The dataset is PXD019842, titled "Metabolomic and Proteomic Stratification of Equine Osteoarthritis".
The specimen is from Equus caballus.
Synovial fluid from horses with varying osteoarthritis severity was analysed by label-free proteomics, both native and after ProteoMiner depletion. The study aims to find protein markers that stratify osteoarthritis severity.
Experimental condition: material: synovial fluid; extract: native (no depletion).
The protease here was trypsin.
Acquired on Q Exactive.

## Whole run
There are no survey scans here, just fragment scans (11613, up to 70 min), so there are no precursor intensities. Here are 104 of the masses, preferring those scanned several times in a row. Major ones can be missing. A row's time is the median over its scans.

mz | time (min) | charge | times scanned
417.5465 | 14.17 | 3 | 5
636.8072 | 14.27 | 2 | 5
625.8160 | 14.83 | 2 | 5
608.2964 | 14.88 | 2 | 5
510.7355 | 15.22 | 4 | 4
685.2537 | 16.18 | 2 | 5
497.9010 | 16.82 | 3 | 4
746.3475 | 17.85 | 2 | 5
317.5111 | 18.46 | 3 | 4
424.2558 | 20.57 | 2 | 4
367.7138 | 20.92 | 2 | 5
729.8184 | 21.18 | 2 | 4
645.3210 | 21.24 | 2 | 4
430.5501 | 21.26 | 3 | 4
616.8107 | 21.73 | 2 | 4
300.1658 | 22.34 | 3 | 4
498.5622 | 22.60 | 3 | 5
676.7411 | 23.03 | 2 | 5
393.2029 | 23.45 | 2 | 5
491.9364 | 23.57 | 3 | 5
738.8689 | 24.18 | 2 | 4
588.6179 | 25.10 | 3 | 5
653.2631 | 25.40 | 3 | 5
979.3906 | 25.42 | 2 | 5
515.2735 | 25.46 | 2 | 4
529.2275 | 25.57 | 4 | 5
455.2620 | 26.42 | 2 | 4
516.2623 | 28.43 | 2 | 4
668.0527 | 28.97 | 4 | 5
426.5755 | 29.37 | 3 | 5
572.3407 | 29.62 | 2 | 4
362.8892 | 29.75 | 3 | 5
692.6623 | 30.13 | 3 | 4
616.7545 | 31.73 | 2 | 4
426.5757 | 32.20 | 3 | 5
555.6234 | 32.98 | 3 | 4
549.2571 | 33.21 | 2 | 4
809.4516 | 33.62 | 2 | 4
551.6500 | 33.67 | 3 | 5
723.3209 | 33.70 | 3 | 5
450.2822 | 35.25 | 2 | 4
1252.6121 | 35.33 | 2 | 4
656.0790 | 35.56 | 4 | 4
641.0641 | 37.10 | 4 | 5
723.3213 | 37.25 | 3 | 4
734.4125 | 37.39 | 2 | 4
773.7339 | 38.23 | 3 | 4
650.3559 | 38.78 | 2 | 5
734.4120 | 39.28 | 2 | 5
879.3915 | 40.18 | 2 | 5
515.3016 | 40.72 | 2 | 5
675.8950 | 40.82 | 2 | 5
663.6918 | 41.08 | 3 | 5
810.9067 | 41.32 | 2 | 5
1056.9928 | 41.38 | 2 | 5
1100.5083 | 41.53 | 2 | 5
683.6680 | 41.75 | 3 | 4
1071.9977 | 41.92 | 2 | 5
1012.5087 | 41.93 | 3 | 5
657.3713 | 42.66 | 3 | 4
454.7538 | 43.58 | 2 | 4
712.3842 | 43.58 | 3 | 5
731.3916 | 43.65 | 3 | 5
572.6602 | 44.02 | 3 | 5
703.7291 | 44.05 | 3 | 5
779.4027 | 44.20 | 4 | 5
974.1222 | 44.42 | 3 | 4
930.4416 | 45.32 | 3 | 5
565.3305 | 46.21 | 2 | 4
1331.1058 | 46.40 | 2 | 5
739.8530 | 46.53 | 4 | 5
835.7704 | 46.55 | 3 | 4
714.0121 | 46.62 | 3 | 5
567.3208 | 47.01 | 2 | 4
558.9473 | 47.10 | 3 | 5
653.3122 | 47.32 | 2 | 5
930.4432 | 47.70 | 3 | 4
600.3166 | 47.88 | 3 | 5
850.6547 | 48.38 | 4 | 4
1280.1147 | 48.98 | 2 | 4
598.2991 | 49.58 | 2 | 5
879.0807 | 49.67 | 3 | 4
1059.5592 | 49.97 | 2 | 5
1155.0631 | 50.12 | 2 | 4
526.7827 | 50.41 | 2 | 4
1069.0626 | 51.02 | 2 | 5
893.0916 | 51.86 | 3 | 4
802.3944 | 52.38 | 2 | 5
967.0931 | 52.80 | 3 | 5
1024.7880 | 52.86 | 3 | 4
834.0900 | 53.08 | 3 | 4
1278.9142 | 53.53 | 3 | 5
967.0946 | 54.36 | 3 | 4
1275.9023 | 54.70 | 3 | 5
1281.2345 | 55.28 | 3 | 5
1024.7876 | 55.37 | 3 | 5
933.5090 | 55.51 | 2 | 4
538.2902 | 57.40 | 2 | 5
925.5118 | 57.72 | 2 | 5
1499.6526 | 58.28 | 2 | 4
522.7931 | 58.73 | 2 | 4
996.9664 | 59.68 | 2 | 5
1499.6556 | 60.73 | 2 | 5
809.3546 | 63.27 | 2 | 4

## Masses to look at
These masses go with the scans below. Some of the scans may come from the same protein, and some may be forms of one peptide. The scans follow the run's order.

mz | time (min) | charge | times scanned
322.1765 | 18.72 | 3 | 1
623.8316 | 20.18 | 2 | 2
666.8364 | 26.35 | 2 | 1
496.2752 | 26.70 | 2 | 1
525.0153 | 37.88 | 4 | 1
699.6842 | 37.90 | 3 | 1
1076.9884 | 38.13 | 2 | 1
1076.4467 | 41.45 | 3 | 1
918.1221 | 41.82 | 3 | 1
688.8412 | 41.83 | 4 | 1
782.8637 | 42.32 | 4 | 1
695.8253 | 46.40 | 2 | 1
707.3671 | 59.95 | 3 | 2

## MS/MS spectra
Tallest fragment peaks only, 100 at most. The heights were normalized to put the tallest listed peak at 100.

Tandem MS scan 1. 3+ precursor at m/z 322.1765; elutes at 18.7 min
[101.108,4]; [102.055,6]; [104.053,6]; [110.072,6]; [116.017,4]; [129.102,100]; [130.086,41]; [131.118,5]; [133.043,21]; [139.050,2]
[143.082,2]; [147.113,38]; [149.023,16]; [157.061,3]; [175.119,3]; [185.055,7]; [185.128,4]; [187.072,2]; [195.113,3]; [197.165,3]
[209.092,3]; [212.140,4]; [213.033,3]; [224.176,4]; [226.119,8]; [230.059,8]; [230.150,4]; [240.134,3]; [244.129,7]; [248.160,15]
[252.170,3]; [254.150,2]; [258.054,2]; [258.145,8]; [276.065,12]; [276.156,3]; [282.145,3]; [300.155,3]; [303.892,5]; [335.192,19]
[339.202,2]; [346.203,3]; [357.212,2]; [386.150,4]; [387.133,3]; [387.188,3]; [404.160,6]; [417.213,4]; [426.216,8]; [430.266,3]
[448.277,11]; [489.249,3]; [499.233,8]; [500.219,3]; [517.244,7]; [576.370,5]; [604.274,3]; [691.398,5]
Peptide: IC[Carbamidomethyl]DKLSTK
How sure: very high
Next best: nothing close
Fragment ions: 101.108: immonium K; 129.102: y1-H2O; 130.086: y1-NH3; 133.043: immonium C(cam); 147.113: y1; 230.150: y2-H2O; 248.160: y2; 335.192: y3; 346.203: y6 2+; 357.212: int DKL; 404.160: int C[Carbamidomethyl]DK; 417.213: y7-H2O 2+; 426.216: y7 2+; 430.266: y4-H2O; 448.277: y4; 489.249: a4; 499.233: b4-H2O; 500.219: b4-NH3; 517.244: b4; 576.370: y5; 691.398: y6

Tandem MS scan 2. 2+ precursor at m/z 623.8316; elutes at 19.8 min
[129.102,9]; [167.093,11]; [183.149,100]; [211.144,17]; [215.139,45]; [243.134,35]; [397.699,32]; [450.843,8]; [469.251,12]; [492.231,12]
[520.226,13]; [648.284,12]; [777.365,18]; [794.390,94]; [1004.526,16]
Peptide: IEPIPNNH[Carbamidomethyl]QK
How sure: low
Next best: nothing close
Fragment ions: 129.102: y1-H2O; 183.149: int PI-CO; 211.144: int PI; 215.139: a2; 243.134: b2; 397.699: y6 2+; 469.251: y3; 520.226: int PNNH[Carbamidomethyl]; 648.284: int PNNH[Carbamidomethyl]Q; 777.365: y6-NH3; 794.390: y6; 1004.526: y8

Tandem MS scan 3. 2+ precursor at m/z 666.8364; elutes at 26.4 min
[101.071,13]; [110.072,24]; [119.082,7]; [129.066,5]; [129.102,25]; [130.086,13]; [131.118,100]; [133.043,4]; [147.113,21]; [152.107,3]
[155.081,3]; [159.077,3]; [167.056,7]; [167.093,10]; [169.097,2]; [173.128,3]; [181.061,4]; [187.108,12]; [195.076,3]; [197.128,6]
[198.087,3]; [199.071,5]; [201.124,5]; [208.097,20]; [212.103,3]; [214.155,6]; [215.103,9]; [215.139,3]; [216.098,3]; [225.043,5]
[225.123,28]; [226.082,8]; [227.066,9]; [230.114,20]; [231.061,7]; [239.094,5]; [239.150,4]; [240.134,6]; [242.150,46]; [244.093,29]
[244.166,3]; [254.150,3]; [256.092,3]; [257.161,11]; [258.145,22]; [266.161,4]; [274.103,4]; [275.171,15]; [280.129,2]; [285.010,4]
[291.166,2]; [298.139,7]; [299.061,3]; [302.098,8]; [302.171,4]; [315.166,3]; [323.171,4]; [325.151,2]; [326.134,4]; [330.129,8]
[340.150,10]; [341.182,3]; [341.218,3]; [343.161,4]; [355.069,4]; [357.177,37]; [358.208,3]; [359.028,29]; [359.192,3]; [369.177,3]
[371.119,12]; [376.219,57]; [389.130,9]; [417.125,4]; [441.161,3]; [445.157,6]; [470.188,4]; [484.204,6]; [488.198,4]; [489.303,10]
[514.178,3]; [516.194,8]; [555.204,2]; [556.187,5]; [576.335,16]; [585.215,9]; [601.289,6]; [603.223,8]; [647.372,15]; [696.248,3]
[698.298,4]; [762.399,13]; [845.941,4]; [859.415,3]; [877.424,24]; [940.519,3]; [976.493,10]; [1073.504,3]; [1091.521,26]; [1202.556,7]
Peptide: LQDVDDASITQK
How sure: very high
Next best: nothing close
Fragment ions: 101.071: immonium Q; 129.102: y1-H2O; 130.086: y1-NH3; 147.113: y1; 214.155: a2; 225.123: b2-NH3; 242.150: b2; 256.092: int DAS-H2O; 257.161: y2-H2O; 258.145: y2-NH3; 274.103: int DAS; 275.171: y2; 302.098: int DDA; 302.171: int SIT; 330.129: int DVD; 340.150: b3-NH3; 343.161: int QDV; 357.177: b3; 358.208: y3-H2O; 359.192: y3-NH3; 376.219: y3; 389.130: int DDAS; 445.157: int DVDD; 489.303: y4; 576.335: y5; 601.289: y11-H2O 2+; 647.372: y6; 762.399: y7; 859.415: y8-H2O; 877.424: y8; 976.493: y9; 1073.504: y10-H2O; 1091.521: y10; 1202.556: y11-NH3

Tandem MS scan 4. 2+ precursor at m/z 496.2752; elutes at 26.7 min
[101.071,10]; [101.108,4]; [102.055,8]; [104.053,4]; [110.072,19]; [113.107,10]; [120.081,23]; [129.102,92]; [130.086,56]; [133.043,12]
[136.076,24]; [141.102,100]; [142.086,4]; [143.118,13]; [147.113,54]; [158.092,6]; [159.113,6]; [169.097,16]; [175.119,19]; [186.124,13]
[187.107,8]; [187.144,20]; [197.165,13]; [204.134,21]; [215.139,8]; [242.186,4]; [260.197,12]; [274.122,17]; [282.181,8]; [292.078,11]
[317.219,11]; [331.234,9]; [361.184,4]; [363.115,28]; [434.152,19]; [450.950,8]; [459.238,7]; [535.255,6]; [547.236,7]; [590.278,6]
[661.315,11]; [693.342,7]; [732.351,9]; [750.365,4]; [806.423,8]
Peptide: [Carbamidomethyl]-KLC[Carbamidomethyl]MAALK
How sure: moderate
Next best: K[Carbamidomethyl]LC[Carbamidomethyl]MAALK - very low
Fragment ions for the first candidate: 101.108: immonium K; 104.053: immonium M; 129.102: y1-H2O; 130.086: y1-NH3; 133.043: immonium C(cam); 147.113: y1; 186.124: b1; 242.186: y2-H2O; 260.197: y2; 274.122: int MAA; 282.181: b2-NH3; 331.234: y3; 363.115: int C[Carbamidomethyl]MA; 434.152: int C[Carbamidomethyl]MAA; 459.238: b3; 590.278: b4; 661.315: b5; 693.342: y6; 732.351: b6; 806.423: y7

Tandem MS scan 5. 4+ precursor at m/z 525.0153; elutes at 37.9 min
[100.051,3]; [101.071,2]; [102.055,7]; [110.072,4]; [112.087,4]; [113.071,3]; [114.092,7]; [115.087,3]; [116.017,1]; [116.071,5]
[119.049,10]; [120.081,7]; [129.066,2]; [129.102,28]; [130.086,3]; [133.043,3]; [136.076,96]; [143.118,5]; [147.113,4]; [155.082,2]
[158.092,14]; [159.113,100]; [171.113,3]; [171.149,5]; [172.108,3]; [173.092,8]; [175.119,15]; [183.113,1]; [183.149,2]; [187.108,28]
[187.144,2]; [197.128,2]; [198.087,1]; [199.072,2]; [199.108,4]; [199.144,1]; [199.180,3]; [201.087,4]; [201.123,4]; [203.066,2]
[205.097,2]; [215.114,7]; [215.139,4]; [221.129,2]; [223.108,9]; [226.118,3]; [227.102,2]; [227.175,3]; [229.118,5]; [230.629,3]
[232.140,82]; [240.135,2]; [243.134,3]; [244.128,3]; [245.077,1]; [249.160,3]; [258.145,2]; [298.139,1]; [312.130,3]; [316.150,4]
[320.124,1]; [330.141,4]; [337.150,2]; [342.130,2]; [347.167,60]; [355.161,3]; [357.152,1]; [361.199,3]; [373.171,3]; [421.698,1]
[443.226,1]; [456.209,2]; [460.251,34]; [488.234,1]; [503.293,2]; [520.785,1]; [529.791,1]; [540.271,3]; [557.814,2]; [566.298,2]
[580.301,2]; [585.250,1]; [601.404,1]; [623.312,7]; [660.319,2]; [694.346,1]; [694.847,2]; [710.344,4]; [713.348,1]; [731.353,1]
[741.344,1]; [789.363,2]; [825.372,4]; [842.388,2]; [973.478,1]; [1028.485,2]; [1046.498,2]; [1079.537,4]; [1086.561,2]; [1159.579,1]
Peptide: SVEDKTEKELLDSYIDGR
How sure: very high
Next best: nothing close
Fragment ions: 102.055: immonium E; 112.087: immonium R-NH3; 136.076: immonium Y; 158.092: y1-NH3; 159.113: a2; 175.119: y1; 187.108: b2; 199.180: int LL-CO; 201.123: int VE-CO; 203.066: int DS; 215.114: y2-NH3; 215.139: int EL-CO; 227.175: int LL; 229.118: int VE; 230.629: y4 2+; 232.140: y2; 240.135: int EK-H2O; 243.134: int EL; 244.128: int DK; 245.077: int ED; 258.145: int EK; 298.139: b3-H2O; 316.150: b3; 330.141: y3-NH3; 347.167: y3; 355.161: int EDK-H2O; 373.171: int EDK; 443.226: y4-NH3; 460.251: y4; 488.234: int TEKE; 580.301: b10 2+; 623.312: y5; 660.319: b6; 694.346: b12 2+; 694.847: b12 2+ 13C; 710.344: y6; 789.363: b7; 825.372: y7; 1028.485: b9-H2O; 1046.498: b9; 1159.579: b10

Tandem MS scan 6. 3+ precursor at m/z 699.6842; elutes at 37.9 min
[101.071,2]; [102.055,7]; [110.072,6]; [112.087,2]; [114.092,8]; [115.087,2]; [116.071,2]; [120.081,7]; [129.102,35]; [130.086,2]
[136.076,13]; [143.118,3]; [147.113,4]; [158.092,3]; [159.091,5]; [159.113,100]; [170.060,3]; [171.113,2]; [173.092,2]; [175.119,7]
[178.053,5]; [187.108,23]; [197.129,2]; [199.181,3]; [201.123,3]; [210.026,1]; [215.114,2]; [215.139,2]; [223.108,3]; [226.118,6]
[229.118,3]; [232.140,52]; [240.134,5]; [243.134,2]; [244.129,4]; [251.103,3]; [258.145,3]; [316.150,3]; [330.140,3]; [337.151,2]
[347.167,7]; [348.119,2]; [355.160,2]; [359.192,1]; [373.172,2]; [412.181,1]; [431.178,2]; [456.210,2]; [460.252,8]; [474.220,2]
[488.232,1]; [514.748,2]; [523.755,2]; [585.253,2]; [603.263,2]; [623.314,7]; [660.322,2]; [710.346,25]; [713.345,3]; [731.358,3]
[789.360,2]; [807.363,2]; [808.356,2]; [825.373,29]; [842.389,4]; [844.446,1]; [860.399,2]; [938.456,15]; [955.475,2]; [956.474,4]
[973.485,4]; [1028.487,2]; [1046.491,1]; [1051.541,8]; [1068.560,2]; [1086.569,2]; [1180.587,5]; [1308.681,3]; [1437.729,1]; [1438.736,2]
Same neutral mass as scan 5, in a different charge state and at about the same time. Recurring here: scan 5's b9, y1, y2, y3, y4, y5, y6 and y7.
Peptide: SVEDKTEKELLDSYIDGR
How sure: very high
Next best: nothing close
Fragment ions: 102.055: immonium E; 112.087: immonium R-NH3; 136.076: immonium Y; 158.092: y1-NH3; 159.113: a2; 175.119: y1; 187.108: b2; 201.123: int VE-CO; 215.114: y2-NH3; 215.139: int EL-CO; 223.108: int SY-CO; 229.118: int VE; 232.140: y2; 240.134: int EK-H2O; 243.134: int EL; 244.129: int DK; 251.103: int SY; 258.145: int EK; 316.150: b3; 330.140: y3-NH3; 347.167: y3; 355.160: int EDK-H2O; 359.192: int KTE; 373.172: int EDK; 431.178: b4; 460.252: y4; 474.220: int EDKT; 488.232: int TEKE; 514.748: b9-H2O 2+; 523.755: b9 2+; 623.314: y5; 660.322: b6; 710.346: y6; 789.360: b7; 807.363: y7-H2O; 825.373: y7; 938.456: y8; 1028.487: b9-H2O; 1046.491: b9; 1051.541: y9; 1180.587: y10; 1308.681: y11; 1437.729: y12; 1438.736: y12 13C

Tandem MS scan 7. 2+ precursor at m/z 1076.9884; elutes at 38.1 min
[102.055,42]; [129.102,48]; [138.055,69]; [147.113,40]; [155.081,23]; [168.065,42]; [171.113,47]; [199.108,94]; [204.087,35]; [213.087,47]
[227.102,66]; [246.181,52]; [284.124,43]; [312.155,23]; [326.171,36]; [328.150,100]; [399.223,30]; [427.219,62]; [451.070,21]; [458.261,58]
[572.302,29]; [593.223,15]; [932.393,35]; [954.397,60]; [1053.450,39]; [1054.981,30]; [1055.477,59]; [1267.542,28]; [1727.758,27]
Peptide: TPEVTC[Carbamidomethyl]VVVDVSQENPDVK with a calcium ion in place of two protons (+37.947 Da) (unlocalised)
How sure: high
Next best: nothing close
Fragment ions: 102.055: immonium E; 129.102: y1-H2O; 147.113: y1; 171.113: a2; 199.108: b2; 213.087: int PD; 227.102: int PE; 246.181: y2; 312.155: int PDV; 326.171: int PEV; 328.150: b3; 399.223: a4; 427.219: b4; 458.261: y4; 572.302: y5; 1053.450: y9; 1267.542: y11

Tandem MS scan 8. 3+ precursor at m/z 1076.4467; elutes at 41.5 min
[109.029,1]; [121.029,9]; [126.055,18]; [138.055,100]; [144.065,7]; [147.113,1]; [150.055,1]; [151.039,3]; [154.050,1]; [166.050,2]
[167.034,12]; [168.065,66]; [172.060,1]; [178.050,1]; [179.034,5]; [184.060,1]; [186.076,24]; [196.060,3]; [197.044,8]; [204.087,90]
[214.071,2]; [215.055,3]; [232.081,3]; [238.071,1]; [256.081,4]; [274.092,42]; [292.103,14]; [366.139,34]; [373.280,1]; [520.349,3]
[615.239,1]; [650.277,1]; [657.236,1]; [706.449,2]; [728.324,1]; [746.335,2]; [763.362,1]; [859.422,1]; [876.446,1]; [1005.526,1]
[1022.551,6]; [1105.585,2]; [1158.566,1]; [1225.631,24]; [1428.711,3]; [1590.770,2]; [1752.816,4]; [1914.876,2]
Peptide: SN[Glycan:HexNAc4Hex5NeuAc2]DSVFLIK
How sure: high
Next best: nothing close
Fragment ions: 138.055: ox HexNAc fragment; 144.065: ox HexNAc fragment; 147.113: y1; 168.065: ox HexNAc-2H2O; 186.076: ox HexNAc-H2O; 204.087: ox HexNAc; 274.092: ox NeuAc-H2O; 292.103: ox NeuAc; 366.139: ox HexHexNAc; 373.280: y3; 520.349: y4; 650.277: b6; 657.236: ox HexHexNAcNeuAc; 706.449: y6; 746.335: b7-NH3; 763.362: b7; 859.422: b8-NH3; 876.446: b8; 1022.551: Y0; 1225.631: Y1; 1428.711: Y2; 1590.770: Y3; 1752.816: Y4; 1914.876: Y5

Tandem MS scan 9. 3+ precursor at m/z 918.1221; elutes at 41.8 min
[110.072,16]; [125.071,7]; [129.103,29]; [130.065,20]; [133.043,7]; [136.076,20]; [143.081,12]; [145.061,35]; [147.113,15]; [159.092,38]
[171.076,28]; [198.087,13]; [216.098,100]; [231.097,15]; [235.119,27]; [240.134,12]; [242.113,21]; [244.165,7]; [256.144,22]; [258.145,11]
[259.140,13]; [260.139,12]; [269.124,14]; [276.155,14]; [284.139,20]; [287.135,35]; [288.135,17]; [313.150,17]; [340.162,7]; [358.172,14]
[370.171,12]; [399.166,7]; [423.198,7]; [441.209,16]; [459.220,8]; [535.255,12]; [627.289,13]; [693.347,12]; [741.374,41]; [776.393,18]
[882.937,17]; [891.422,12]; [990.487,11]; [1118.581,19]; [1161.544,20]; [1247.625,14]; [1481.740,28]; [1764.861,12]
Peptide: SGAAATWTELPWPHEKVDGALC[Carbamidomethyl]VEK
How sure: very high
Next best: nothing close
Fragment ions: 110.072: immonium H; 129.103: y1-H2O; 133.043: immonium C(cam); 143.081: int AA; 145.061: b2; 147.113: y1; 159.092: immonium W; 198.087: b3-H2O; 216.098: b3; 231.097: int TE; 235.119: int PH; 256.144: int PW-CO; 258.145: y2-H2O; 259.140: a4; 260.139: int TW-CO; 269.124: b4-H2O; 276.155: y2; 284.139: int PW; 287.135: b4; 288.135: int TW; 340.162: b5-H2O; 358.172: b5; 441.209: b6-H2O; 459.220: b6; 535.255: y4; 627.289: b7-H2O; 741.374: y13 2+; 776.393: y7; 882.937: y15 2+; 891.422: y8; 990.487: y9; 1118.581: y10; 1247.625: y11; 1481.740: y13; 1764.861: y15

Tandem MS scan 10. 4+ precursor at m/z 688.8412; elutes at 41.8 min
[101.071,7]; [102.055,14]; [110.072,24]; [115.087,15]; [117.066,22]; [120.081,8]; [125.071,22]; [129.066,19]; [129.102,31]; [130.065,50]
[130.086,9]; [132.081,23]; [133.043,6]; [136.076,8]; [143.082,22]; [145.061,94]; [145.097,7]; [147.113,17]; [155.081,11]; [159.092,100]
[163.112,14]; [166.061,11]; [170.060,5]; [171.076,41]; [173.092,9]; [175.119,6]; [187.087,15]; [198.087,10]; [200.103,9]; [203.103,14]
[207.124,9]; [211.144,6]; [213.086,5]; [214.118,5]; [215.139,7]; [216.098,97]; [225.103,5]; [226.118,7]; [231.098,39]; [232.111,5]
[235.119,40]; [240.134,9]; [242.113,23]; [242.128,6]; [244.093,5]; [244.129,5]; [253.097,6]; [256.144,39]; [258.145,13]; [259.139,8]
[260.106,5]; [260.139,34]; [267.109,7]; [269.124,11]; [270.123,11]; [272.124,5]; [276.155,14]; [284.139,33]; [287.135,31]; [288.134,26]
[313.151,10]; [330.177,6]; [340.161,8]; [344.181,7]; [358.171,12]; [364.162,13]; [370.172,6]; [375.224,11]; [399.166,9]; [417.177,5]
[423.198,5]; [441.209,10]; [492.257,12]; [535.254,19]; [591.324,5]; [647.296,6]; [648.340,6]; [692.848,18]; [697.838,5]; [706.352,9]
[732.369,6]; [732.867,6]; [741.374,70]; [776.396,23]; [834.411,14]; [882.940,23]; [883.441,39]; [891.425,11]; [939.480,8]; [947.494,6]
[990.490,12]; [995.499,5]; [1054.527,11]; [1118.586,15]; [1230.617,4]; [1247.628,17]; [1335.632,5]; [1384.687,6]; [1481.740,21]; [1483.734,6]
The same neutral mass as scan 9, at another charge and at about the same time. The peaks in common include that scan's y7, y8, y9, y10, y11, y13, y13 2+ and y15 2+.
Peptide: SGAAATWTELPWPHEKVDGALC[Carbamidomethyl]VEK
How sure: very high
Next best: nothing close
Fragment ions: 101.071: int GA-CO; 102.055: immonium E; 110.072: immonium H; 115.087: int AA-CO; 117.066: a2; 129.066: int GA; 129.102: y1-H2O; 130.086: y1-NH3; 133.043: immonium C(cam); 143.082: int AA; 145.061: b2; 145.097: int AT-CO; 147.113: y1; 155.081: int AT-H2O; 159.092: immonium W; 173.092: int AT; 198.087: b3-H2O; 200.103: int GAA; 203.103: int TE-CO; 207.124: int PH-CO; 211.144: int LP; 213.086: int TE-H2O; 214.118: int AAA; 216.098: b3; 226.118: int AAT-H2O; 231.098: int TE; 232.111: int C[Carbamidomethyl]V-CO; 235.119: int PH; 244.093: int DGA; 244.129: int AAT; 256.144: int PW-CO; 258.145: y2-H2O; 259.139: a4; 260.106: int C[Carbamidomethyl]V; 260.139: int TW-CO; 267.109: int HE; 269.124: b4-H2O; 270.123: int TW-H2O; 272.124: int VDG; 276.155: y2; 284.139: int PW; 287.135: b4; 288.134: int TW; 330.177: a5; 340.161: b5-H2O; 344.181: int TEL; 358.171: b5; 364.162: int PHE; 375.224: y3; 399.166: int WTE-H2O; 417.177: int WTE; 441.209: b6-H2O; 492.257: int PHEK; 535.254: y4; 591.324: int PHEKV; 647.296: int PWPHE; 648.340: y5; 692.848: y12 2+; 706.352: int PHEKVD; 732.369: y13-H2O 2+; 732.867: y13-NH3 2+; 741.374: y13 2+; 776.396: y7; 834.411: y14 2+; 882.940: y15 2+; 883.441: y15 2+ 13C; 891.425: y8; 939.480: y16 2+; 990.490: y9; 995.499: y17-NH3 2+; 1054.527: y18 2+; 1118.586: y10; 1247.628: y11; 1384.687: y12; 1481.740: y13

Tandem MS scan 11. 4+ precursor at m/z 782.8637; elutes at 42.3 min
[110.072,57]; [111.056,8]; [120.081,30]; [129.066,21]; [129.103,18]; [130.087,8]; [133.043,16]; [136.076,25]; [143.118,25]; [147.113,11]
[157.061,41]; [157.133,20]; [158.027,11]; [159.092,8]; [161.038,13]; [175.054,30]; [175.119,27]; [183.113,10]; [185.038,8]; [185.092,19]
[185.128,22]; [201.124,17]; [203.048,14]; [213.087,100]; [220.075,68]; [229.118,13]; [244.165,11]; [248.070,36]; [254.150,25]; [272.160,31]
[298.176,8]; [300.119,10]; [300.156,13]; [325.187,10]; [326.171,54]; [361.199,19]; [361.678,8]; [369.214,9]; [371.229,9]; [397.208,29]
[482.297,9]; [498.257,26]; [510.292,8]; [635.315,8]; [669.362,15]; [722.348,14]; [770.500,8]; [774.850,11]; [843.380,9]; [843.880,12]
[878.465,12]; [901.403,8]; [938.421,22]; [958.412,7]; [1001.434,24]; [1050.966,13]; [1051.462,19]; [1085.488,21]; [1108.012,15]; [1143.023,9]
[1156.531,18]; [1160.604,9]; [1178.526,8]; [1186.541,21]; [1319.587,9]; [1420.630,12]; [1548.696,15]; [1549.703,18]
Peptide: C[Carbamidomethyl]SPDLALSALVSDNHGATYAFSESHHWR
How sure: very high
Next best: nothing close
Fragment ions: 110.072: immonium H; 120.081: immonium F; 129.066: int GA; 133.043: a1; 136.076: immonium Y; 157.133: int LA-CO; 159.092: immonium W; 175.119: y1; 183.113: int LS-H2O; 185.092: int SP; 185.128: int LA; 201.124: int LS; 213.087: int PD; 220.075: a2; 229.118: int DL; 248.070: b2; 254.150: int ALS-H2O; 272.160: int ALS; 300.119: int SPD; 300.156: int DLA; 326.171: int PDL; 361.199: y2; 361.678: y5 2+; 371.229: int SALV; 397.208: int PDLA; 498.257: y3; 510.292: int PDLAL; 635.315: y4; 722.348: y5; 774.850: y13 2+; 843.380: y14 2+; 843.880: y14 2+ 13C; 938.421: y7; 1001.434: y17 2+; 1050.966: y18 2+; 1051.462: y18 2+ 13C; 1085.488: y8; 1143.023: y20 2+; 1156.531: y9; 1186.541: y21 2+; 1319.587: y10; 1420.630: y11; 1548.696: y13; 1549.703: y13 13C

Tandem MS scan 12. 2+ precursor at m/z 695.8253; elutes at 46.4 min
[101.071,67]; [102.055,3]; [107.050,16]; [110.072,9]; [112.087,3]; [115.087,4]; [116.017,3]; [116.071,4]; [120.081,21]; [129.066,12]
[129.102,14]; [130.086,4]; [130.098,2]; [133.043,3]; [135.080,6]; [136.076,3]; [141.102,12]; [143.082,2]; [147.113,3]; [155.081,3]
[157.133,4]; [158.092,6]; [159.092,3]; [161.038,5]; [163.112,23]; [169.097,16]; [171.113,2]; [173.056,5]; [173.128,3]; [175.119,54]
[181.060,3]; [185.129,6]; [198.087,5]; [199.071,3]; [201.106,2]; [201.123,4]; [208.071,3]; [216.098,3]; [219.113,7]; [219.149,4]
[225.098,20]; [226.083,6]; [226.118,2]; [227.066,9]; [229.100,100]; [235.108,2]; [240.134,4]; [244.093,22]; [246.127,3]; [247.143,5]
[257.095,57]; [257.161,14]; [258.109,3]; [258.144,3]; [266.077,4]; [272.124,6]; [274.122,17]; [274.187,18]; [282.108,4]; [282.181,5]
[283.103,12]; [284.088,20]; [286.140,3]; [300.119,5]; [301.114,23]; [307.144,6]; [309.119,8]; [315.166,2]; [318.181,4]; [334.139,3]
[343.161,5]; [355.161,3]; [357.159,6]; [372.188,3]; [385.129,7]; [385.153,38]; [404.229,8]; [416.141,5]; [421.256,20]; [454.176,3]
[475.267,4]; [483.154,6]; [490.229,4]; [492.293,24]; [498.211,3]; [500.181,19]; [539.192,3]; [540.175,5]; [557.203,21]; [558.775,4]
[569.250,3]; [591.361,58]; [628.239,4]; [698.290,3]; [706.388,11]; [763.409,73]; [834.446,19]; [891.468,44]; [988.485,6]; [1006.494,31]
Peptide: C[Carbamidomethyl]LQ[Ammonia-loss]DGAGDVAFVR
How sure: moderate
Next best: nothing close
Fragment ions: 101.071: int GA-CO; 112.087: immonium R-NH3; 120.081: immonium F; 129.066: int GA; 133.043: a1; 158.092: y1-NH3; 171.113: int VA; 173.056: int DG; 175.119: y1; 199.071: int Q[Ammonia-loss]D-CO; 219.113: int AF; 219.149: int FV-CO; 227.066: int Q[Ammonia-loss]D; 244.093: int DGA; 246.127: a2; 247.143: int FV; 257.161: y2-NH3; 272.124: int GDV; 274.122: b2; 274.187: y2; 284.088: int Q[Ammonia-loss]DG; 286.140: int DVA; 301.114: int DGAG; 318.181: int VAF; 343.161: int AGDV; 357.159: a3; 385.153: b3; 404.229: y3-NH3; 421.256: y3; 475.267: y4-NH3; 483.154: b4-NH3; 492.293: y4; 500.181: b4; 539.192: b5-H2O; 540.175: b5-NH3; 557.203: b5; 591.361: y5; 628.239: b6; 706.388: y6; 763.409: y7; 834.446: y8; 891.468: y9; 988.485: y10-H2O; 1006.494: y10

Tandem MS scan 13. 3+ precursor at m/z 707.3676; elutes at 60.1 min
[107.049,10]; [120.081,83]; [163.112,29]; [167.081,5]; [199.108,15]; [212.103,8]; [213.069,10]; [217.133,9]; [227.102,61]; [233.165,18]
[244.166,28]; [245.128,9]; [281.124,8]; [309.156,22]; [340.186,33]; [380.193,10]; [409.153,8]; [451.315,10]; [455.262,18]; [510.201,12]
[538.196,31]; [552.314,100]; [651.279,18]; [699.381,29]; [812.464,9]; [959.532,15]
Peptide: C[Pyro-carbamidomethyl]PAPELLGGPSVFIFPPNPK
How sure: very low
Next best: nothing close
Fragment ions: 120.081: immonium F; 199.108: int PE-CO; 212.103: int PN; 213.069: a2; 217.133: int FP-CO; 227.102: int PE; 244.166: y2; 245.128: int FP; 309.156: int PPN; 340.186: int PEL; 409.153: b4; 455.262: y4; 510.201: a5; 538.196: b5; 552.314: y5; 651.279: b6; 699.381: y6; 812.464: y7; 959.532: y8

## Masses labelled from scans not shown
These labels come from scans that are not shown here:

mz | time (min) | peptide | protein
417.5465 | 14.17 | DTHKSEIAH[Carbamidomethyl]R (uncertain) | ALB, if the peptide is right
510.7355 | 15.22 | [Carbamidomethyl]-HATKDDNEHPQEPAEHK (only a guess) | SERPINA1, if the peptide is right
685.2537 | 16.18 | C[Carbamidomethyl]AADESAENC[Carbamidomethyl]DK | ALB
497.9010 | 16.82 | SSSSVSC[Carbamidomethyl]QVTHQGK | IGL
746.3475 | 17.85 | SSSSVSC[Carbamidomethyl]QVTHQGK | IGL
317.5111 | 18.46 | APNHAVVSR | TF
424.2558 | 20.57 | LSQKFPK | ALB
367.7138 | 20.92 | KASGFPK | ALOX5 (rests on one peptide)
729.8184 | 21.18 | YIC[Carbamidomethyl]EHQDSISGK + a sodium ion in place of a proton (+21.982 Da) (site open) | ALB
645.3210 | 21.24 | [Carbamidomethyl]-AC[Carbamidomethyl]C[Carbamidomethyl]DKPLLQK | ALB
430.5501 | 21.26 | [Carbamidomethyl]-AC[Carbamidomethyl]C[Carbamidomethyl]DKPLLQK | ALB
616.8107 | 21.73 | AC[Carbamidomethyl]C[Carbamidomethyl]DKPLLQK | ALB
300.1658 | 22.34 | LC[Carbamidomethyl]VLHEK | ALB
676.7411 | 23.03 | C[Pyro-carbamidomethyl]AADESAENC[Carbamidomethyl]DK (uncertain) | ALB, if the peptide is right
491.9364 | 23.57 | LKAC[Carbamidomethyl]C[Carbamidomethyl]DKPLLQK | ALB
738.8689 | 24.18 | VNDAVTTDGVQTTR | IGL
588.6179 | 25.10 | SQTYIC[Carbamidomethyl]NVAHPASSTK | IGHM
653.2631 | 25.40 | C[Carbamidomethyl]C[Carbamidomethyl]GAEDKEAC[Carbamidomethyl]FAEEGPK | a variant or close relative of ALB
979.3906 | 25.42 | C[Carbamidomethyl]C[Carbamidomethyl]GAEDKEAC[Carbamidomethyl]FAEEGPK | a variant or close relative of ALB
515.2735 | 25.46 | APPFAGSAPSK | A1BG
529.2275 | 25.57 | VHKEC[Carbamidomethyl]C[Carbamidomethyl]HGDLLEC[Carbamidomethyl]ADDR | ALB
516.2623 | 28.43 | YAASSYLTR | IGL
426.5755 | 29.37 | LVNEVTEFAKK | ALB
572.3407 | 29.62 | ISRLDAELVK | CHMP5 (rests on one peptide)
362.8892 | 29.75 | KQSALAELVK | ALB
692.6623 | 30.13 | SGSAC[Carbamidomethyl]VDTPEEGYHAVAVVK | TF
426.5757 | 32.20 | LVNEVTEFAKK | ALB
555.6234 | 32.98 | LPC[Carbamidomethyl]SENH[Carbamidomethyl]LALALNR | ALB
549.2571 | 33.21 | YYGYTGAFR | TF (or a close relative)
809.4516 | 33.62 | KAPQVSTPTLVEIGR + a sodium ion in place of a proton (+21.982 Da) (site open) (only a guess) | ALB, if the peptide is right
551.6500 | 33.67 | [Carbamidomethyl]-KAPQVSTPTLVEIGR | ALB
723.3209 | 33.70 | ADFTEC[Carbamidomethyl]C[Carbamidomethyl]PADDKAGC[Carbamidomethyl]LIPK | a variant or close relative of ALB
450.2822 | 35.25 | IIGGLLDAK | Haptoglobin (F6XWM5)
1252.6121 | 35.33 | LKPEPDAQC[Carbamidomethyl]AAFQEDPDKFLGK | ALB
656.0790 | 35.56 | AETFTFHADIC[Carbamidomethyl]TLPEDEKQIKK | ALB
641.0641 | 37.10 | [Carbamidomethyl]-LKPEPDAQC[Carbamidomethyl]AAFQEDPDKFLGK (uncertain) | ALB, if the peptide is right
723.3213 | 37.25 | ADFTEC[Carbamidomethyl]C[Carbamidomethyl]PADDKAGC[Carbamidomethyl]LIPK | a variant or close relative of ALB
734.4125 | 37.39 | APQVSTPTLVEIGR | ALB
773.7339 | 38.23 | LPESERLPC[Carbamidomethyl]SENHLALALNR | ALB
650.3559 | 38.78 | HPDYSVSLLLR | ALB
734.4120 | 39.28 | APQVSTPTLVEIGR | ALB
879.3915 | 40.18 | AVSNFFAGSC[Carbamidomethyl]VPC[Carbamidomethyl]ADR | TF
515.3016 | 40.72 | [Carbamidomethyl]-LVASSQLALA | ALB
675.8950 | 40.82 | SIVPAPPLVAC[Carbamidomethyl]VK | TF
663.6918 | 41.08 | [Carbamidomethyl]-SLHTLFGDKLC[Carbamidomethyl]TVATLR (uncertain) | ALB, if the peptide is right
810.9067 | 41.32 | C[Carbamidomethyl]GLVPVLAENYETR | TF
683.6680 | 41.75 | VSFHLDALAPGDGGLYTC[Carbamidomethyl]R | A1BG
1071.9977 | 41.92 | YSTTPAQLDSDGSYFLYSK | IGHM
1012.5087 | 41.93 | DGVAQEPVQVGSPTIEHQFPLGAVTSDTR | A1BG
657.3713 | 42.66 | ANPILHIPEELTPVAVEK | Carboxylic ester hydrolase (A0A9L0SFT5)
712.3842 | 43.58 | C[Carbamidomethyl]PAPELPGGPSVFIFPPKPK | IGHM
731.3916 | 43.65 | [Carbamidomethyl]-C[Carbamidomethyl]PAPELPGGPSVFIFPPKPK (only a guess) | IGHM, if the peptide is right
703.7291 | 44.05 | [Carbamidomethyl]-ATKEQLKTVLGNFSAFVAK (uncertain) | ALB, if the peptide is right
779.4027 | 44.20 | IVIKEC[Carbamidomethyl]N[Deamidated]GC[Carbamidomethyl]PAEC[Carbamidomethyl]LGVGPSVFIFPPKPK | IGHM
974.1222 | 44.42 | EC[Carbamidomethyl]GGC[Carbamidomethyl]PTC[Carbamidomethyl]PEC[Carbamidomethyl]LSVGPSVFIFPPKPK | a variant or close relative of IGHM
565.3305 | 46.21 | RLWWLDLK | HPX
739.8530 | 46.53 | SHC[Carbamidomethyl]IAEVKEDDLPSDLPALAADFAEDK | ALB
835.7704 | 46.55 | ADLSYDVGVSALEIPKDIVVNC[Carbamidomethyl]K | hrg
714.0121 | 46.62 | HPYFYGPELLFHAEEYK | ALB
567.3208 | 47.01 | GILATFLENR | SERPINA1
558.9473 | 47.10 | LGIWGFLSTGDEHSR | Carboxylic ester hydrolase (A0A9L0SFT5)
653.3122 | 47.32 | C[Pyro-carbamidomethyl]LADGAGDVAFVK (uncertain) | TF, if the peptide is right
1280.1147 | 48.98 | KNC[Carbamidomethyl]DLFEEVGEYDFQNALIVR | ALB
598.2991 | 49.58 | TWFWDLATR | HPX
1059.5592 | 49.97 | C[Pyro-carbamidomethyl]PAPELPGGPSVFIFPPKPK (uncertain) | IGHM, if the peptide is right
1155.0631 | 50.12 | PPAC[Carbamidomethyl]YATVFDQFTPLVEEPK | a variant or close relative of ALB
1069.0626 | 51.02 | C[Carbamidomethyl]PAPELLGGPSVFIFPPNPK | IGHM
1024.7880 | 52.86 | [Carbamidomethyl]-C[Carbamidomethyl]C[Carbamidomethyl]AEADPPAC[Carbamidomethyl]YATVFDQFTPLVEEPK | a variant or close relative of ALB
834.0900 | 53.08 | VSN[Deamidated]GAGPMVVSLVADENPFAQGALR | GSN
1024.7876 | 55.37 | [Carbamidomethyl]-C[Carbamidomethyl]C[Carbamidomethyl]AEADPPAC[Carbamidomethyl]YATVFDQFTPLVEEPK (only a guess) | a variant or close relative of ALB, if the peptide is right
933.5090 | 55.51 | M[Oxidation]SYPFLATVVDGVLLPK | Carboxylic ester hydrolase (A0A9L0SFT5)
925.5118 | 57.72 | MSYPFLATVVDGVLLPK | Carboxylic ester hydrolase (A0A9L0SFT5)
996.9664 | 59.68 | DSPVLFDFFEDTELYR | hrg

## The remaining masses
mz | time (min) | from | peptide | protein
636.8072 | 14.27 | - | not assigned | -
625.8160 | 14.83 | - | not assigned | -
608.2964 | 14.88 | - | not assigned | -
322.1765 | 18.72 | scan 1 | IC[Carbamidomethyl]DKLSTK | Vitamin D-binding protein (F6T0P6)
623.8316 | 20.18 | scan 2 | IEPIPNNH[Carbamidomethyl]QK (only a guess) | IGHM, if the peptide is right
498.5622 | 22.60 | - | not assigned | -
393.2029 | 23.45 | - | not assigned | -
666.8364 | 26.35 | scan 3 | LQDVDDASITQK | AFM
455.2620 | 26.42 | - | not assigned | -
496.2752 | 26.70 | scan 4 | [Carbamidomethyl]-KLC[Carbamidomethyl]MAALK (site uncertain) | Vitamin D-binding protein (F6T0P6)
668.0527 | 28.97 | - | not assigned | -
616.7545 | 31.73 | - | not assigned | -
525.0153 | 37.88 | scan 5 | SVEDKTEKELLDSYIDGR | Prothrombin (F7BFJ1)
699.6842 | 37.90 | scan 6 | SVEDKTEKELLDSYIDGR | Prothrombin (F7BFJ1)
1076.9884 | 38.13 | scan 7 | TPEVTC[Carbamidomethyl]VVVDVSQENPDVK plus a calcium ion in place of two protons (+37.947 Da), site not determined | IGHM
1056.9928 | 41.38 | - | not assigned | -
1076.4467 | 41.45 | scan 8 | SN[Glycan:HexNAc4Hex5NeuAc2]DSVFLIK | HPX
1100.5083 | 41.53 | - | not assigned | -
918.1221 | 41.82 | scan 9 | SGAAATWTELPWPHEKVDGALC[Carbamidomethyl]VEK | HPX
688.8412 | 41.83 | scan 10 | SGAAATWTELPWPHEKVDGALC[Carbamidomethyl]VEK | HPX
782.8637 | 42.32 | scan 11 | C[Carbamidomethyl]SPDLALSALVSDNHGATYAFSESHHWR | HPX
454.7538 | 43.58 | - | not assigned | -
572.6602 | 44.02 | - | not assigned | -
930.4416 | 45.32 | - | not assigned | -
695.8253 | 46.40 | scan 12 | C[Carbamidomethyl]LQ[Ammonia-loss]DGAGDVAFVR (uncertain) | Transferrin (F6PKE1), if the peptide is right
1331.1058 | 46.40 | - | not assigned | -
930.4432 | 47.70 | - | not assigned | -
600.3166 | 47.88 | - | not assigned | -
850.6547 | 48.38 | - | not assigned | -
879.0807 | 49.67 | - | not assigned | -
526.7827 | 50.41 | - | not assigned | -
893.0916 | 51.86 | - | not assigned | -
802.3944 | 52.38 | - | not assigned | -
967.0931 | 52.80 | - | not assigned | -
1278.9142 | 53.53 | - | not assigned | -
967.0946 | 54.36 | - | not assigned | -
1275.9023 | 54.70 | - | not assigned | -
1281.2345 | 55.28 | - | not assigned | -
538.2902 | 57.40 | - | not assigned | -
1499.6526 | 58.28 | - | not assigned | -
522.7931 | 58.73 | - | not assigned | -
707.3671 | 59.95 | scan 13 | C[Pyro-carbamidomethyl]PAPELLGGPSVFIFPPNPK (only a guess) | IGHM, if the peptide is right
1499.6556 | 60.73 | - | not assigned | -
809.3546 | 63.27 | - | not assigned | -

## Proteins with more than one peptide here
- Scans 1 and 4: 2 peptides of Vitamin D-binding protein (GC, F6T0P6). These scans cover residues 134-141 and 299-306 of its 488 residues.
- Scans 8, 9, 10 and 11: 3 peptides of Hemopexin (HPX, F6X1I8). These scans cover residues 106-114, 257-284 and 387-411 of its 462 residues.